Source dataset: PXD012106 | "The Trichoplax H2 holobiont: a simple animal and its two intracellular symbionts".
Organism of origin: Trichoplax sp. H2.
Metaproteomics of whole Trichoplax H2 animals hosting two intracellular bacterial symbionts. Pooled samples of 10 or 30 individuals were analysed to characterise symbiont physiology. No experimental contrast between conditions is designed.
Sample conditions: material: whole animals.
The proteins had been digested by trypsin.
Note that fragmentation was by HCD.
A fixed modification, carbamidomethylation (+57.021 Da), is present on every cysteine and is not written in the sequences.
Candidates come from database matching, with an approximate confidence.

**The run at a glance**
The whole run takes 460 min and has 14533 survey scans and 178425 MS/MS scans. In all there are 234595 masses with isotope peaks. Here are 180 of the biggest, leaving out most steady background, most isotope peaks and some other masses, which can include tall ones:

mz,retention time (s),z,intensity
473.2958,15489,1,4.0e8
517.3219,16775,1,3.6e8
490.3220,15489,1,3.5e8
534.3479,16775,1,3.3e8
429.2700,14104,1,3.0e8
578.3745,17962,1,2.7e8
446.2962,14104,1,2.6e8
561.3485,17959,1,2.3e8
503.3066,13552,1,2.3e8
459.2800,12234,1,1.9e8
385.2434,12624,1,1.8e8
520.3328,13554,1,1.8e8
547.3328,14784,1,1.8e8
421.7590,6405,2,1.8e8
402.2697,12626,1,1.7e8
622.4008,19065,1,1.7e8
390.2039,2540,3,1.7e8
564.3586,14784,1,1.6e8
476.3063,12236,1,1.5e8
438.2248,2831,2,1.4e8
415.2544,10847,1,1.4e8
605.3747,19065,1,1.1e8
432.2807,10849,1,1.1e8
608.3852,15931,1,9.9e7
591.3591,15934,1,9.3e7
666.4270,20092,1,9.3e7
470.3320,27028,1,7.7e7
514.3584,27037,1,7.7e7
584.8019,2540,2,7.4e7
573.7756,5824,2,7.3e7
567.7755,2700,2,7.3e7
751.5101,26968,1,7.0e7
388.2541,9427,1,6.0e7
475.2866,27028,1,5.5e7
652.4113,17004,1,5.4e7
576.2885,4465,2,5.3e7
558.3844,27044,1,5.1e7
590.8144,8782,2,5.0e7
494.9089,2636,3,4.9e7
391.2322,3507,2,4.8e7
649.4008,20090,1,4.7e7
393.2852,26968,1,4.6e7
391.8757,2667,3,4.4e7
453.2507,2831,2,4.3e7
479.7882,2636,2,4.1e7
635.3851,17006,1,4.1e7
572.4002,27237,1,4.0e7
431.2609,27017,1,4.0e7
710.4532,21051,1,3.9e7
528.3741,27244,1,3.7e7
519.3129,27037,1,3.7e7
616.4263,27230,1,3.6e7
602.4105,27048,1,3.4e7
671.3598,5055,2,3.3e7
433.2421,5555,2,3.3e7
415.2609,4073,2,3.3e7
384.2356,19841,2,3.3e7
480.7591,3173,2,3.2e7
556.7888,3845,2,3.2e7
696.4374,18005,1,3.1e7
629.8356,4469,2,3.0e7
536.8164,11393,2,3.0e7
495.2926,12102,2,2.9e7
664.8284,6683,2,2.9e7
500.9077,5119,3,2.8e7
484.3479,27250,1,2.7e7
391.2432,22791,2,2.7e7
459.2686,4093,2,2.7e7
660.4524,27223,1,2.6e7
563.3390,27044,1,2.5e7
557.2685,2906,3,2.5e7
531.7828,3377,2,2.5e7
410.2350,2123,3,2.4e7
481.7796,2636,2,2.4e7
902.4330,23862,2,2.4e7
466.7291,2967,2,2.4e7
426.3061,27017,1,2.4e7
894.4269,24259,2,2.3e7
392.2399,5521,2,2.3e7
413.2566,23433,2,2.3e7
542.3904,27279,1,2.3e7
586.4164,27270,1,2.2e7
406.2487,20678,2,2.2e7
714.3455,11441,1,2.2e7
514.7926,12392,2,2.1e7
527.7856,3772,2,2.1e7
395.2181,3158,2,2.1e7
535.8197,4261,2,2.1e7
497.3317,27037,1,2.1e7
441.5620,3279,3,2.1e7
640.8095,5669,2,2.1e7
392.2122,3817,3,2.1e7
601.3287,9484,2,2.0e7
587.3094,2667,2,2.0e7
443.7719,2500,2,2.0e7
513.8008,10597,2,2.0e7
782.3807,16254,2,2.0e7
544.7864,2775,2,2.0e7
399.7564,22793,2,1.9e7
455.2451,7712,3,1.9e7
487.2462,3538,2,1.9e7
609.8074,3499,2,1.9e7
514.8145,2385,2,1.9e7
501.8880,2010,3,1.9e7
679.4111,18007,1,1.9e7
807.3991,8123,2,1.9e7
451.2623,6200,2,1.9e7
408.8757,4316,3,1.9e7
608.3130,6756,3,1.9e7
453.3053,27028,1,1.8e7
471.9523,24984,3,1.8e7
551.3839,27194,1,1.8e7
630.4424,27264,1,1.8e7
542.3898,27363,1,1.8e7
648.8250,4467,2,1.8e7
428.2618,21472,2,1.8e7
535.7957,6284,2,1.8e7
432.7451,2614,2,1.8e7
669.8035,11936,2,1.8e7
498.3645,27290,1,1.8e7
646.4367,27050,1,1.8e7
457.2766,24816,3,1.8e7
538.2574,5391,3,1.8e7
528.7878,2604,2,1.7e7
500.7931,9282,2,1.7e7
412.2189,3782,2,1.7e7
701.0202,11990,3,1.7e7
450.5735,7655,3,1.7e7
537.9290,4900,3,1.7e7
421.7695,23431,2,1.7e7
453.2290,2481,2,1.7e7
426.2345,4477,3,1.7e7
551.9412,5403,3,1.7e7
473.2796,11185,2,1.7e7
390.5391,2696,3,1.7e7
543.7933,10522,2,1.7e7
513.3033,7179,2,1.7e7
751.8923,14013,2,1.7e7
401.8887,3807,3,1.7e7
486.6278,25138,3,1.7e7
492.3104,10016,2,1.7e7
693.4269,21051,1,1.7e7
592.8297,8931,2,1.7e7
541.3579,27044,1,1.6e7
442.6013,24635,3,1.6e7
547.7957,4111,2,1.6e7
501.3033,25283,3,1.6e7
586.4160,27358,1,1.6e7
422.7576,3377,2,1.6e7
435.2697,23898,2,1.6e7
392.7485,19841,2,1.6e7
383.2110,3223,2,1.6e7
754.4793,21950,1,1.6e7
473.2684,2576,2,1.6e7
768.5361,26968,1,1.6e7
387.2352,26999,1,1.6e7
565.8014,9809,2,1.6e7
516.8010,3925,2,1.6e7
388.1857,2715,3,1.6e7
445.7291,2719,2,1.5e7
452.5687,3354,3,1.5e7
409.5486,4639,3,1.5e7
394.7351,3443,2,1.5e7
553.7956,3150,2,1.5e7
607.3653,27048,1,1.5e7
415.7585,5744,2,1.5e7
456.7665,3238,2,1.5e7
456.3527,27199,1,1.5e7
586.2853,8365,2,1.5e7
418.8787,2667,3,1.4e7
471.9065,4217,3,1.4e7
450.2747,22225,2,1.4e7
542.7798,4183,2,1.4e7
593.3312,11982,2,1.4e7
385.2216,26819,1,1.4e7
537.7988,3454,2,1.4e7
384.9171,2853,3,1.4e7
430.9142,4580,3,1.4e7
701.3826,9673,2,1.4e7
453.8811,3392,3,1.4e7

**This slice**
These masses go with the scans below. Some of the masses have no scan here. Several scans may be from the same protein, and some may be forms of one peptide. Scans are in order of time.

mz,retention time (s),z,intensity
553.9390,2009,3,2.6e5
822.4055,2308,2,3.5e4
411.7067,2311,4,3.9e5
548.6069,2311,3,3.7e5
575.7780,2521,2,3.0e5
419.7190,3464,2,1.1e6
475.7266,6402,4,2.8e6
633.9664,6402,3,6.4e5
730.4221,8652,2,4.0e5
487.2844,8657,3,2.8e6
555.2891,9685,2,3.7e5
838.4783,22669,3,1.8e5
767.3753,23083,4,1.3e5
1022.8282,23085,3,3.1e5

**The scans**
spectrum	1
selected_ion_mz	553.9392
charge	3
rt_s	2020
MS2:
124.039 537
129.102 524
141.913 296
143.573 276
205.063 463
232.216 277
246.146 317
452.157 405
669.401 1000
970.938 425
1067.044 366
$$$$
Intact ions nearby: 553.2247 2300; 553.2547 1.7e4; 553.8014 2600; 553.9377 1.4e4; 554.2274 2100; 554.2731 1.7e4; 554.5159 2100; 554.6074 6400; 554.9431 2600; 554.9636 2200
Peak annotations: 669.401 [y6], 205.063 [b2 +GM[+15.9949]], 129.102 [y1-18]
Assignment: GM[+15.9949]VAGDSKNDPPKEAK [toss-up]
Source protein: Elongation factor 1-alpha (TRIADDRAFT_31868, B3S9Z5, Trichoplax adhaerens), if the peptide is right

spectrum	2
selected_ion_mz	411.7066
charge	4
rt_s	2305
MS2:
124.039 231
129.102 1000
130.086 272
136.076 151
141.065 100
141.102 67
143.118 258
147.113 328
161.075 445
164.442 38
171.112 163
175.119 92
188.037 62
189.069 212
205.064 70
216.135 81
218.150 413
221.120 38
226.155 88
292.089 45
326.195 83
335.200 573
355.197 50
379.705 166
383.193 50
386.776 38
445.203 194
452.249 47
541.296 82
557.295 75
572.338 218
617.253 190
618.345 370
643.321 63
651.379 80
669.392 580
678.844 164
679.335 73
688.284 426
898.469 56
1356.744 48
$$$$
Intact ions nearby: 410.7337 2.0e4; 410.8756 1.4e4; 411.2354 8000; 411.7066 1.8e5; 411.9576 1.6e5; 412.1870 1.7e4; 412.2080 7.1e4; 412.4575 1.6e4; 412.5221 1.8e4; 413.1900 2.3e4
Peak annotations: 147.113 [y1 +K], 218.150 [y2 +A], 572.338 [y5 +PKE], 669.392 [y6 +P], 335.200 [y6^2], 898.469 [y8 +ND], 557.295 [y10^2 +SK], 643.321 [y12^2 +GD], 678.844 [y13^2 +A], 189.069 [b2 +GM], 129.102 [y1-18], 130.086 [y1-17], 651.379 [y6-18], 326.195 [y6-18^2], 161.075 [a2], 143.118 [int(VA-28)], 171.112 [int(VA)], 216.135 [int(SK)], 226.155 [int(PK)], 355.197 [int(PKE)], 445.203 [int(DSKN)], 452.249 [int(PPKE)]
Assignment: GMVAGDSKNDPPKEAK [near certain]
Source protein: Elongation factor 1-alpha (TRIADDRAFT_31868, B3S9Z5, Trichoplax adhaerens)

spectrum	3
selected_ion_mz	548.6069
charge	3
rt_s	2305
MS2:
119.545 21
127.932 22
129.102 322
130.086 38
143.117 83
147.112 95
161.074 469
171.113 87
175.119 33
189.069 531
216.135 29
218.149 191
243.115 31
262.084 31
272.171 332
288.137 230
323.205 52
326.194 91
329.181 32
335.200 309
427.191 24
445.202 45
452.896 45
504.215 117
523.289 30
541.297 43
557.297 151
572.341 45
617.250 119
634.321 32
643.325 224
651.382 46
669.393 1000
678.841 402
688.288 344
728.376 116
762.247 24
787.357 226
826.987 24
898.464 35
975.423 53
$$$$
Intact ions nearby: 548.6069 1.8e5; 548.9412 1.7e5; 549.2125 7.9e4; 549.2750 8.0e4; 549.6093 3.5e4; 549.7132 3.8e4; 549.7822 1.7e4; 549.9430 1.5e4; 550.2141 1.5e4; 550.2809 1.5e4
The same neutral mass as scan 2, at another charge and at about the same time. Shared peaks include that scan's y2, y5, y6, y6^2, y8, y10^2, y12^2 and y13^2.
Peak annotations: 147.112 [y1 +K], 218.149 [y2 +A], 572.341 [y5 +PKE], 669.393 [y6 +P], 335.200 [y6^2], 898.464 [y8 +ND], 557.297 [y10^2 +SK], 643.325 [y12^2 +GD], 678.841 [y13^2 +A], 452.896 [y13^3], 728.376 [y14^2 +V], 189.069 [b2 +GM], 288.137 [b3 +V], 975.423 [b10], 129.102 [y1-18], 130.086 [y1-17], 329.181 [y3-18], 651.382 [y6-18], 326.194 [y6-18^2], 634.321 [y12-18^2], 161.074 [a2], 143.117 [int(VA-28)], 171.113 [int(VA)], 216.135 [int(SK)], 323.205 [int(PPK)], 445.202 [int(DSKN)], 523.289 [int(PPKEA)]
Assignment: GMVAGDSKNDPPKEAK [near certain]
Source protein: Elongation factor 1-alpha (TRIADDRAFT_31868, B3S9Z5, Trichoplax adhaerens)

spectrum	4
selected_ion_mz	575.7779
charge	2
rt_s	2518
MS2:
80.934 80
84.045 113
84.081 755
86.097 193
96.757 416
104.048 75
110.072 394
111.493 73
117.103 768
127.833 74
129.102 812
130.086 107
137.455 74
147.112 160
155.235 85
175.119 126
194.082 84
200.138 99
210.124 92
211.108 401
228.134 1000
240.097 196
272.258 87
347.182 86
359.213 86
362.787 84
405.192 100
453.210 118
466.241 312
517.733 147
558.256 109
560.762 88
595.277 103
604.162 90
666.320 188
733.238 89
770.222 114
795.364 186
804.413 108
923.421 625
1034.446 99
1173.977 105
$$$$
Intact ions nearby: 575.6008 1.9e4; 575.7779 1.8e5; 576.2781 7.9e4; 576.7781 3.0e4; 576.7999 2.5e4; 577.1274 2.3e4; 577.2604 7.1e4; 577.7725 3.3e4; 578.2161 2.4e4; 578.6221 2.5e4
Peak annotations: 175.119 [y1 +R], 466.241 [y3 +QY], 595.277 [y4 +E], 666.320 [y5 +A], 795.364 [y6 +E], 923.421 [y7 +Q], 228.134 [b2 +VQ], 453.210 [y7-18^2], 1034.446 [y8-17], 517.733 [y8-17^2], 210.124 [b2-18], 211.108 [b2-17], 200.138 [a2], 84.045 [imm(E-18)]
Assignment: VQQEAEQYR [near certain]
Source protein: Protein PTHB1 (TRIADDRAFT_22294, B3RRG2, Trichoplax adhaerens)

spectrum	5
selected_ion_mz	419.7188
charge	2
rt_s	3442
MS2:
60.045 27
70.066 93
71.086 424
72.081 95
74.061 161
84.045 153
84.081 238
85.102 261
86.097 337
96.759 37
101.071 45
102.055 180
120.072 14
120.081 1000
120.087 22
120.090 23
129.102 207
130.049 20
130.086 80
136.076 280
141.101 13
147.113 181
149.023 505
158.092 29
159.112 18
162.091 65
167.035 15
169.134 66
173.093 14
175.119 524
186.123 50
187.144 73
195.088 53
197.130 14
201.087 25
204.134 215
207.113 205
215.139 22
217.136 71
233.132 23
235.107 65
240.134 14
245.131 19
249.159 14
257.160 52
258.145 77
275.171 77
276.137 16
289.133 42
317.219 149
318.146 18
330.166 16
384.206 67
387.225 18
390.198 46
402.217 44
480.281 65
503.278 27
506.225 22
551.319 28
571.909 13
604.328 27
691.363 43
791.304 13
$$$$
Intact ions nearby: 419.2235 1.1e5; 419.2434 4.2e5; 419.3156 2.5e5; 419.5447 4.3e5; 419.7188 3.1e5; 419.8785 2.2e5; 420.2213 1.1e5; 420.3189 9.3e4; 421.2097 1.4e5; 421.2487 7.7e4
Peak annotations: 147.113 [y1 +K], 275.171 [y2 +Q], 390.198 [y3 +D], 503.278 [y4 +L], 604.328 [y5 +T], 691.363 [y6 +S], 235.107 [b2 +FS], 129.102 [y1-18], 130.086 [y1-17], 257.160 [y2-18], 258.145 [y2-17], 318.146 [b3-18], 207.113 [a2], 330.166 [int(TLD)], 60.045 [imm(S)], 74.061 [imm(T)], 84.045 [imm(Q-17)], 84.081 [imm(K-17)], 86.097 [imm(L/I)], 101.071 [imm(Q)], 120.081 [imm(F)]
Assignment: FSTLDQK [near certain]
Source protein: Elongation factor 1-alpha (TRIADDRAFT_31868, B3S9Z5, Trichoplax adhaerens)
Probably co-isolated: M[+15.9949]KETAEAYLGK (3+, m/z 419.54): 204.134 [y2], 276.137 [b2], 317.219 [y3], 480.281 [y4], 506.225 [b4], 551.319 [y5]

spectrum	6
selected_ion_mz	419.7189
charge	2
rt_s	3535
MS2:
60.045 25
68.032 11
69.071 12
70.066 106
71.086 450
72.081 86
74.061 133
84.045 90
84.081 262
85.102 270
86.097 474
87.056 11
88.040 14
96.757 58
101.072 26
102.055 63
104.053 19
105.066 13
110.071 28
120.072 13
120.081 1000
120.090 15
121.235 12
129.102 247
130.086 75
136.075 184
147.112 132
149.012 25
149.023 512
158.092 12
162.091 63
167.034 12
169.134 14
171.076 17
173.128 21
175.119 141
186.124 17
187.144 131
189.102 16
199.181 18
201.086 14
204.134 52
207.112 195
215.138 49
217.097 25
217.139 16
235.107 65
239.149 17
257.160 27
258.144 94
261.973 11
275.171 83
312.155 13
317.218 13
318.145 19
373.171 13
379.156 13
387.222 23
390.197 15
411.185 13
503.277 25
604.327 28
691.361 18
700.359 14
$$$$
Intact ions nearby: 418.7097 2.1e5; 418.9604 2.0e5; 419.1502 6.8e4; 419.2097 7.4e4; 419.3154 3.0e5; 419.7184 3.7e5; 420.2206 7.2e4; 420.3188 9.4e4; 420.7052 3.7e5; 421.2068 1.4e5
Same precursor as scan 5, but 2 min later. The peaks in common include that scan's b2, y1, y2, y3, y4, y5 and y6.
Peak annotations: 147.112 [y1 +K], 275.171 [y2 +Q], 390.197 [y3 +D], 503.277 [y4 +L], 604.327 [y5 +T], 691.361 [y6 +S], 235.107 [b2 +FS], 129.102 [y1-18], 130.086 [y1-17], 257.160 [y2-18], 258.144 [y2-17], 373.171 [y3-17], 217.097 [b2-18], 318.145 [b3-18], 207.112 [a2], 60.045 [imm(S)], 74.061 [imm(T)], 84.045 [imm(Q-17)], 84.081 [imm(K-17)], 86.097 [imm(L/I)], 88.040 [imm(D)], 101.072 [imm(Q)], 120.081 [imm(F)]
Assignment: FSTLDQK [near certain]
Source protein: Elongation factor 1-alpha (TRIADDRAFT_31868, B3S9Z5, Trichoplax adhaerens)

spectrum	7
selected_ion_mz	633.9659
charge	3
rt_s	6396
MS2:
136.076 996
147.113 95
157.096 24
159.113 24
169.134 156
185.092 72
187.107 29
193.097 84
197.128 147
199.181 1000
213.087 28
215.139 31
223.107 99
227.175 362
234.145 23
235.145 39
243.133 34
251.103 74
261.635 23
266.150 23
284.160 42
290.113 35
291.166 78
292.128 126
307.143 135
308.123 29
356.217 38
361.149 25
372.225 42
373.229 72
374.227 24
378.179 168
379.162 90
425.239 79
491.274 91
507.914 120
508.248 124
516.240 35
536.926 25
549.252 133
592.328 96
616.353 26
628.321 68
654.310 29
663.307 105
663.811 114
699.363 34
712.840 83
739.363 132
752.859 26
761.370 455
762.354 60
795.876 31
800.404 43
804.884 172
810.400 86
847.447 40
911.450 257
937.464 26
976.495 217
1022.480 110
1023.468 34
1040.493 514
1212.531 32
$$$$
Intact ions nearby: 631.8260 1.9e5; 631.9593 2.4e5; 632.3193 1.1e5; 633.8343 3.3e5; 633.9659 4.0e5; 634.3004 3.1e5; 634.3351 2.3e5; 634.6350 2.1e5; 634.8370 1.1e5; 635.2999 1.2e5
Peak annotations: 147.113 [y1 +K], 307.143 [y2 +C], 378.179 [y3 +A], 628.321 [y5 +HI], 699.363 [y6 +A], 800.404 [y7 +T], 937.464 [y8 +H], 549.252 [y9^2 +C], 1212.531 [y10 +D], 663.307 [y11^2 +L], 712.840 [y12^2 +V], 761.370 [y13^2 +P], 804.884 [y14^2 +S], 536.926 [y14^3], 292.128 [b3 +AGY], 379.162 [b4 +S], 290.113 [y2-17], 654.310 [y11-18^2], 795.876 [y14-18^2], 361.149 [b4-18], 752.859 [b14-18^2], 266.150 [int(SPV-18)], 284.160 [int(SPV)], 308.123 [int(GYS)], 425.239 [int(PVLD)], 136.076 [imm(Y)], 663.811 [y11^2 iso1]
Assignment: AGYSPVLDCHTAHIACK [near certain]
Source protein: Elongation factor 1-alpha (TRIADDRAFT_31868, B3S9Z5, Trichoplax adhaerens)
Probably co-isolated: LIETAM[+15.9949]TSLGSK (2+, m/z 633.84): 227.175 [b2], 234.145 [y2], 291.166 [y3], 356.217 [b3], 592.328 [y6], 739.363 [y7], 810.400 [y8], 911.450 [y9], 976.495 [b9], 1040.493 [y10]

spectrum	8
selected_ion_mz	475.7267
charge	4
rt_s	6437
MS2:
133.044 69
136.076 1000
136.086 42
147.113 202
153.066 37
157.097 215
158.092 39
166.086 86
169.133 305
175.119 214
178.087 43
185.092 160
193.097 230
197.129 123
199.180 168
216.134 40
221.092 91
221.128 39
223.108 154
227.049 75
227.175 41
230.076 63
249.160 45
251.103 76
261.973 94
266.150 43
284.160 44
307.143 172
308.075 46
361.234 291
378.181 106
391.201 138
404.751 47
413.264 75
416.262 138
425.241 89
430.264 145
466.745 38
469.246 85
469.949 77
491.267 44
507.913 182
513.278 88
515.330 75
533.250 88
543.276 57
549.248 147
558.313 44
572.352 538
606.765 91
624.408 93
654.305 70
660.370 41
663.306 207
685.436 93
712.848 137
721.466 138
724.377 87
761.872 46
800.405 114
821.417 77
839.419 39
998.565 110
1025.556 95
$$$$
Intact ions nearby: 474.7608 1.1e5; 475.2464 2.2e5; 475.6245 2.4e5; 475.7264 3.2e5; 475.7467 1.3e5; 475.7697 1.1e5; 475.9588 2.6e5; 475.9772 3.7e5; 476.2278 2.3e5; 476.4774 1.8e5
The same neutral mass as scan 7, at another charge. Shared peaks include scan 7's y1, y2, y3, y7, y9^2, y11^2 and y12^2.
Peak annotations: 147.113 [y1 +K], 307.143 [y2 +C], 378.181 [y3 +A], 491.267 [y4 +I], 800.405 [y7 +TAH], 469.246 [y8^2 +H], 549.248 [y9^2 +C], 606.765 [y10^2 +D], 663.306 [y11^2 +L], 712.848 [y12^2 +V], 507.913 [y13^3 +P], 761.872 [b14^2], 654.305 [y11-18^2], 266.150 [int(SPV-18)], 284.160 [int(SPV)], 425.241 [int(PVLD)], 133.044 [imm(C(cam))], 136.076 [imm(Y)]
Assignment: AGYSPVLDCHTAHIACK [near certain]
Source protein: Elongation factor 1-alpha (TRIADDRAFT_31868, B3S9Z5, Trichoplax adhaerens)

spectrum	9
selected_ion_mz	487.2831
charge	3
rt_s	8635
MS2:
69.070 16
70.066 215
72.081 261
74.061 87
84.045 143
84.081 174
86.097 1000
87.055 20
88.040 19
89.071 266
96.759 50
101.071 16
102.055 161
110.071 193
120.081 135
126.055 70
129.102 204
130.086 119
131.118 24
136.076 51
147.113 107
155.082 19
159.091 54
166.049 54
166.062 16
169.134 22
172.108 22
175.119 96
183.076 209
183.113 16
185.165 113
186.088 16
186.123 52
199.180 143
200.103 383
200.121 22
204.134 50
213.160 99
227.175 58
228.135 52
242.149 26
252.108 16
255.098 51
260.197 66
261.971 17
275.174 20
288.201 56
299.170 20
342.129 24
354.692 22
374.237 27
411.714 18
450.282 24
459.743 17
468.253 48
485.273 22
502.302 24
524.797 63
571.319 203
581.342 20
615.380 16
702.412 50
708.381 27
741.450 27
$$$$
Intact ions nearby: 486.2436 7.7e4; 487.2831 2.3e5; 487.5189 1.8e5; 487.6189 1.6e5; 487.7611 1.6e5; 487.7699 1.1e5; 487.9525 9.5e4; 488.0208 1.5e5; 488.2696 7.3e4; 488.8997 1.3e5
Peak annotations: 175.119 [y1 +R], 288.201 [y2 +I], 571.319 [y5 +PGE], 708.381 [y6 +H], 354.692 [y6^2], 411.714 [y7^2 +N], 468.253 [y8^2 +L], 524.797 [y9^2 +I], 581.342 [y10^2 +I], 200.103 [b2 +AQ], 299.170 [b3 +V], 200.121 [y3-18^2], 459.743 [y8-17^2], 183.076 [b2-17], 485.273 [b9-17^2], 172.108 [a2], 155.082 [int(PG)], 185.165 [int(VI-28)], 199.180 [int(II-28)], 213.160 [int(VI)], 227.175 [int(II)], 228.135 [int(QV)], 252.108 [int(NH)], 70.066 [imm(P)], 72.081 [imm(V)], 84.045 [imm(E-18)], 86.097 [imm(L/I)], 87.055 [imm(N)], 101.071 [imm(Q)], 102.055 [imm(E)], 110.071 [imm(H)]
Assignment: AQVIILNHPGEIR [near certain]
Source protein: Elongation factor 1-alpha (TRIADDRAFT_31868, B3S9Z5, Trichoplax adhaerens)

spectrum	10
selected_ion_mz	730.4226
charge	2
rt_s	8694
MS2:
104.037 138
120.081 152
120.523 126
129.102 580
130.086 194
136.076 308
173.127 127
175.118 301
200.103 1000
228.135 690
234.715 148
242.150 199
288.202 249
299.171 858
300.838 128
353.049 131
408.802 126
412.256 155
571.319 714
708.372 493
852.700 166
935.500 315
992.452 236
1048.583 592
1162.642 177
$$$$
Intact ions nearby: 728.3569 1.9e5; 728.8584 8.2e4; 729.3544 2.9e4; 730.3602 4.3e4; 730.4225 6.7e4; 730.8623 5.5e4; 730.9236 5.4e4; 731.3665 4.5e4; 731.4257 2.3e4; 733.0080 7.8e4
Same neutral mass as scan 9, at another charge. Recurring here: scan 9's b2, b3, y1, y2, y5 and y6.
Peak annotations: 175.118 [y1 +R], 288.202 [y2 +I], 571.319 [y5 +PGE], 708.372 [y6 +H], 935.500 [y8 +LN], 1048.583 [y9 +I], 200.103 [b2 +AQ], 299.171 [b3 +V], 412.256 [b4 +I], 228.135 [int(QV)]
Assignment: AQVIILNHPGEIR [near certain]
Source protein: Elongation factor 1-alpha (TRIADDRAFT_31868, B3S9Z5, Trichoplax adhaerens)

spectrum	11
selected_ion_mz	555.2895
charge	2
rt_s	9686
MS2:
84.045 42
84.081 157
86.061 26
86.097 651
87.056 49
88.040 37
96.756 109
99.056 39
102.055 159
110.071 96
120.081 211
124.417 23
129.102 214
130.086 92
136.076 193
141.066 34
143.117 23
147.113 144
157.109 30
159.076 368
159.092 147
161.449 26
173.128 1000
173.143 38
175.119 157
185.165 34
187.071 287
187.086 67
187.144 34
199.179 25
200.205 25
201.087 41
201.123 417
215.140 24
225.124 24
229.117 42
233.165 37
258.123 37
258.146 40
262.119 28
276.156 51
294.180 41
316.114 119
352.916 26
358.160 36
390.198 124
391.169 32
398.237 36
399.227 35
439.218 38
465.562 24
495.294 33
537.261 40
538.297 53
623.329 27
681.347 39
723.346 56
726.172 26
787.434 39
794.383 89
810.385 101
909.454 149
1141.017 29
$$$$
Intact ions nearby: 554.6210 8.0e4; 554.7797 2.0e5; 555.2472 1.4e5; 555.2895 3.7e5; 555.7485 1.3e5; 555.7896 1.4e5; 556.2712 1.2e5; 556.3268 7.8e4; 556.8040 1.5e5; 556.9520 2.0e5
Peak annotations: 147.113 [y1 +K], 276.156 [y2 +E], 439.218 [y3 +Y], 681.347 [y5 +EI], 810.385 [y6 +E], 909.454 [y7 +V], 201.123 [b2 +SL], 129.102 [y1-18], 130.086 [y1-17], 258.146 [y2-18], 173.128 [a2], 229.117 [int(VE)], 358.160 [int(VEE)], 84.045 [imm(E-18)], 84.081 [imm(K-17)], 86.097 [imm(L/I)], 102.055 [imm(E)], 136.076 [imm(Y)]
Assignment: SLVEEIYEK [near certain]
Source protein: Ras-related protein Rab (TRIADDRAFT_58409, B3S210, Trichoplax adhaerens)

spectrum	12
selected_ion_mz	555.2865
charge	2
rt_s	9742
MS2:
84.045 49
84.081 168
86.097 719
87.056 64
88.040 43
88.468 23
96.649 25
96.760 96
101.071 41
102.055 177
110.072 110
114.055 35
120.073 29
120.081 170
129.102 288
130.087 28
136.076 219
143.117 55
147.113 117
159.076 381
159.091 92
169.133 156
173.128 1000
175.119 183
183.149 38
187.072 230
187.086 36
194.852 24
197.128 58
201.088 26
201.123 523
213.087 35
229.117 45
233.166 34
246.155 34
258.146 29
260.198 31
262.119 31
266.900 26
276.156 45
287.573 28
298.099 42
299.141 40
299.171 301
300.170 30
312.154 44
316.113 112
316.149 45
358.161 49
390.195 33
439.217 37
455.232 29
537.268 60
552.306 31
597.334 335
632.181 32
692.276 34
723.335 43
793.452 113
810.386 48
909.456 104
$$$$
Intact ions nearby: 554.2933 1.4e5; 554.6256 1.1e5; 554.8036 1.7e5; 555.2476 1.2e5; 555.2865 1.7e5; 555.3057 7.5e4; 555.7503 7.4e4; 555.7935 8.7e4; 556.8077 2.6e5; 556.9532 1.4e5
Same precursor as scan 11. The peaks in common include that scan's b2, y1, y2, y3, y6 and y7.
Peak annotations: 147.113 [y1 +K], 276.156 [y2 +E], 439.217 [y3 +Y], 552.306 [y4 +I], 810.386 [y6 +EE], 909.456 [y7 +V], 455.232 [y7^2], 201.123 [b2 +SL], 129.102 [y1-18], 130.087 [y1-17], 258.146 [y2-18], 173.128 [a2], 229.117 [int(VE)], 358.161 [int(VEE)], 84.045 [imm(E-18)], 84.081 [imm(K-17)], 86.097 [imm(L/I)], 102.055 [imm(E)], 136.076 [imm(Y)]
Assignment: SLVEEIYEK [very likely]
Source protein: Ras-related protein Rab (TRIADDRAFT_58409, B3S210, Trichoplax adhaerens)

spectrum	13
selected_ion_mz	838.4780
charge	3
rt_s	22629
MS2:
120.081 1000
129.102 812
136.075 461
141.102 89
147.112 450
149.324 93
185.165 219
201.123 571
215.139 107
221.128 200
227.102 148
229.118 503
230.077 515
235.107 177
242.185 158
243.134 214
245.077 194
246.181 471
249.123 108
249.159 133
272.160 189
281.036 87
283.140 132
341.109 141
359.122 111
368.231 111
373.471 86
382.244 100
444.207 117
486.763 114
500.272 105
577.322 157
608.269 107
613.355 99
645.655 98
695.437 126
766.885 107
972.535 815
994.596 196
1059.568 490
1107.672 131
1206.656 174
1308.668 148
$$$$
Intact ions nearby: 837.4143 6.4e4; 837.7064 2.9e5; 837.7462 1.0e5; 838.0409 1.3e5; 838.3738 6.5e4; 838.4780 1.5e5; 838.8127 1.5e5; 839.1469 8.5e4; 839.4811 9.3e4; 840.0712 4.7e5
Peak annotations: 147.112 [y1 +K], 246.181 [y2 +V], 577.322 [y5 +TTE], 972.535 [y9], 486.763 [y9^2], 1059.568 [y10 +S], 229.118 [b2 +VE], 500.272 [b5 +TGI], 613.355 [b6 +L], 994.596 [b10], 1107.672 [b11 +I], 129.102 [y1-18], 201.123 [a2], 215.139 [int(IT)], 221.128 [int(TF-28)], 235.107 [int(FS)], 242.185 [int(LK)], 249.123 [int(TF)], 272.160 [int(TGI)], 283.140 [int(PAN)], 382.244 [int(KPGV)], 120.081 [imm(F)]
Assignment: VETGILKPGVIVTFSPANITTEVK [very likely]
Source protein: Elongation factor 1-alpha (TRIADDRAFT_31868, B3S9Z5, Trichoplax adhaerens)

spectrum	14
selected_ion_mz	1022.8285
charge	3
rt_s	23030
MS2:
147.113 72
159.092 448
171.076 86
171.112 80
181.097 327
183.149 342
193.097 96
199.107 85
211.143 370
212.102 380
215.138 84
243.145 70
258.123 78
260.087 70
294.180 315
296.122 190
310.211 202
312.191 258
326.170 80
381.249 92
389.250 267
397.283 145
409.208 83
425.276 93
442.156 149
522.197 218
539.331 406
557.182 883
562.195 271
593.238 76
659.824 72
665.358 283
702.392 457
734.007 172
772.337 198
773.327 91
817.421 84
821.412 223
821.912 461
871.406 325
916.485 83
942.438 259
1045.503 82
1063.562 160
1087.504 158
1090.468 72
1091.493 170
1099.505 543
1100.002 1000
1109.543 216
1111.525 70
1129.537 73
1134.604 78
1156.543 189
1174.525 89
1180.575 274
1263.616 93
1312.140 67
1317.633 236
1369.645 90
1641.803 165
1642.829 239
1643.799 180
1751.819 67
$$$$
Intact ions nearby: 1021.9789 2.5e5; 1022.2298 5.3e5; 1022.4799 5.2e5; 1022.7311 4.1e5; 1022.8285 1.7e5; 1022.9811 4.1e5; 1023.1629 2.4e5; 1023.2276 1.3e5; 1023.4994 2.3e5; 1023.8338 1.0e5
Peak annotations: 539.331 [y5], 702.392 [y6 +Y], 817.421 [y7 +D], 409.208 [y7^2], 916.485 [y8 +V], 1063.562 [y9 +F], 1134.604 [y10 +A], 1263.616 [y11 +E], 1045.503 [y18^2], 260.087 [b3 +SGD], 1087.504 [y19-17^2], 1174.525 [b22-17^2]
Assignment: SGDASMITLTPNKPMCVEAFVDYPPLGR [very likely]
Source protein: Elongation factor 1-alpha (TRIADDRAFT_31868, B3S9Z5, Trichoplax adhaerens)

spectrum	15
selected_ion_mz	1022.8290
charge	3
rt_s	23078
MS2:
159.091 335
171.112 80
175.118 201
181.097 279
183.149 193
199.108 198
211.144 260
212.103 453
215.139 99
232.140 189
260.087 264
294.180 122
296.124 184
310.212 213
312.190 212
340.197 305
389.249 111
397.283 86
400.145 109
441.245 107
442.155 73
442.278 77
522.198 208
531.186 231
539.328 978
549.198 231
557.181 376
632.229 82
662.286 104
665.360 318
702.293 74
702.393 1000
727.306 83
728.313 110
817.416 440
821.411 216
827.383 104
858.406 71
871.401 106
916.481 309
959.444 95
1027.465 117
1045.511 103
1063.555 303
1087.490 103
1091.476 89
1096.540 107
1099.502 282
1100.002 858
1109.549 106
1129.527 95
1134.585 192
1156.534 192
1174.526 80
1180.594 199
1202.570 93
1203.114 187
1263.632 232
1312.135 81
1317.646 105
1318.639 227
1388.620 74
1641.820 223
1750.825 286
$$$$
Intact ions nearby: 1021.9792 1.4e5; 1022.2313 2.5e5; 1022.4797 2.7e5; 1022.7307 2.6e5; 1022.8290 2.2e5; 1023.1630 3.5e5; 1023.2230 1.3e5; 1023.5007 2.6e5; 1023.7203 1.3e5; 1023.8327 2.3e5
The same precursor as scan 14. Shared peaks include that scan's y5, y6, y7, y8, y9, y10, y11 and y18^2.
Peak annotations: 175.118 [y1 +R], 232.140 [y2 +G], 442.278 [y4 +PL], 539.328 [y5 +P], 702.393 [y6 +Y], 817.416 [y7 +D], 916.481 [y8 +V], 1063.555 [y9 +F], 1134.585 [y10 +A], 1263.632 [y11 +E], 827.383 [y14^2 +MCV], 1750.825 [y15 +P], 1045.511 [y18^2 +PNK], 1203.114 [y21^2 +TLT], 260.087 [b3 +SGD], 549.198 [b6 +ASM], 662.286 [b7 +I], 400.145 [b5-18], 531.186 [b6-18], 858.406 [b9-18], 959.444 [b10-18], 1174.526 [b22-17^2], 171.112 [int(LG)], 181.097 [int(TP-18)], 183.149 [int(PL-28)], 199.108 [int(TP)], 211.144 [int(PL)], 212.103 [int(PN)], 215.139 [int(IT)], 294.180 [int(LTP-18)], 312.190 [int(LTP)], 340.197 [int(PNK)], 441.245 [int(TPNK)]
Assignment: SGDASMITLTPNKPMCVEAFVDYPPLGR [near certain]
Source protein: Elongation factor 1-alpha (TRIADDRAFT_31868, B3S9Z5, Trichoplax adhaerens)

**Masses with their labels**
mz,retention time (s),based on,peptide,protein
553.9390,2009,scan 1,GM[+15.9949]VAGDSKNDPPKEAK (uncertain),"Elongation factor 1-alpha (B3S9Z5), if the peptide is right"
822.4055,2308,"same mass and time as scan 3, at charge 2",GMVAGDSKNDPPKEAK,Elongation factor 1-alpha (B3S9Z5)
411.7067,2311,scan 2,GMVAGDSKNDPPKEAK,Elongation factor 1-alpha (B3S9Z5)
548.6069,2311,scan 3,GMVAGDSKNDPPKEAK,Elongation factor 1-alpha (B3S9Z5)
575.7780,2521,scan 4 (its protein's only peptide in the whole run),VQQEAEQYR,Protein PTHB1 (B3RRG2) (rests on one peptide)
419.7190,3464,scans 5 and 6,FSTLDQK,Elongation factor 1-alpha (B3S9Z5)
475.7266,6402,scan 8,AGYSPVLDCHTAHIACK,Elongation factor 1-alpha (B3S9Z5)
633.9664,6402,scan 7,AGYSPVLDCHTAHIACK,Elongation factor 1-alpha (B3S9Z5)
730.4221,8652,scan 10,AQVIILNHPGEIR,Elongation factor 1-alpha (B3S9Z5)
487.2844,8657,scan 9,AQVIILNHPGEIR,Elongation factor 1-alpha (B3S9Z5)
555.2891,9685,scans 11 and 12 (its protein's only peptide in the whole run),SLVEEIYEK,Ras-related protein Rab (B3S210) (rests on one peptide)
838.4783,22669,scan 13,VETGILKPGVIVTFSPANITTEVK,Elongation factor 1-alpha (B3S9Z5)
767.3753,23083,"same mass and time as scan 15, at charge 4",SGDASMITLTPNKPMCVEAFVDYPPLGR,Elongation factor 1-alpha (B3S9Z5)
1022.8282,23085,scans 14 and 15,SGDASMITLTPNKPMCVEAFVDYPPLGR,Elongation factor 1-alpha (B3S9Z5)

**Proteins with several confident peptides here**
- Scans 2, 3, 5, 6, 7, 8, 9, 10, 13, 14 and 15: 6 peptides of Elongation factor 1-alpha (TRIADDRAFT_31868, B3S9Z5, Trichoplax adhaerens). These scans cover residues 267-290, 323-338, 342-378 and 396-423 of its 462 residues. Scan 1 may belong here too.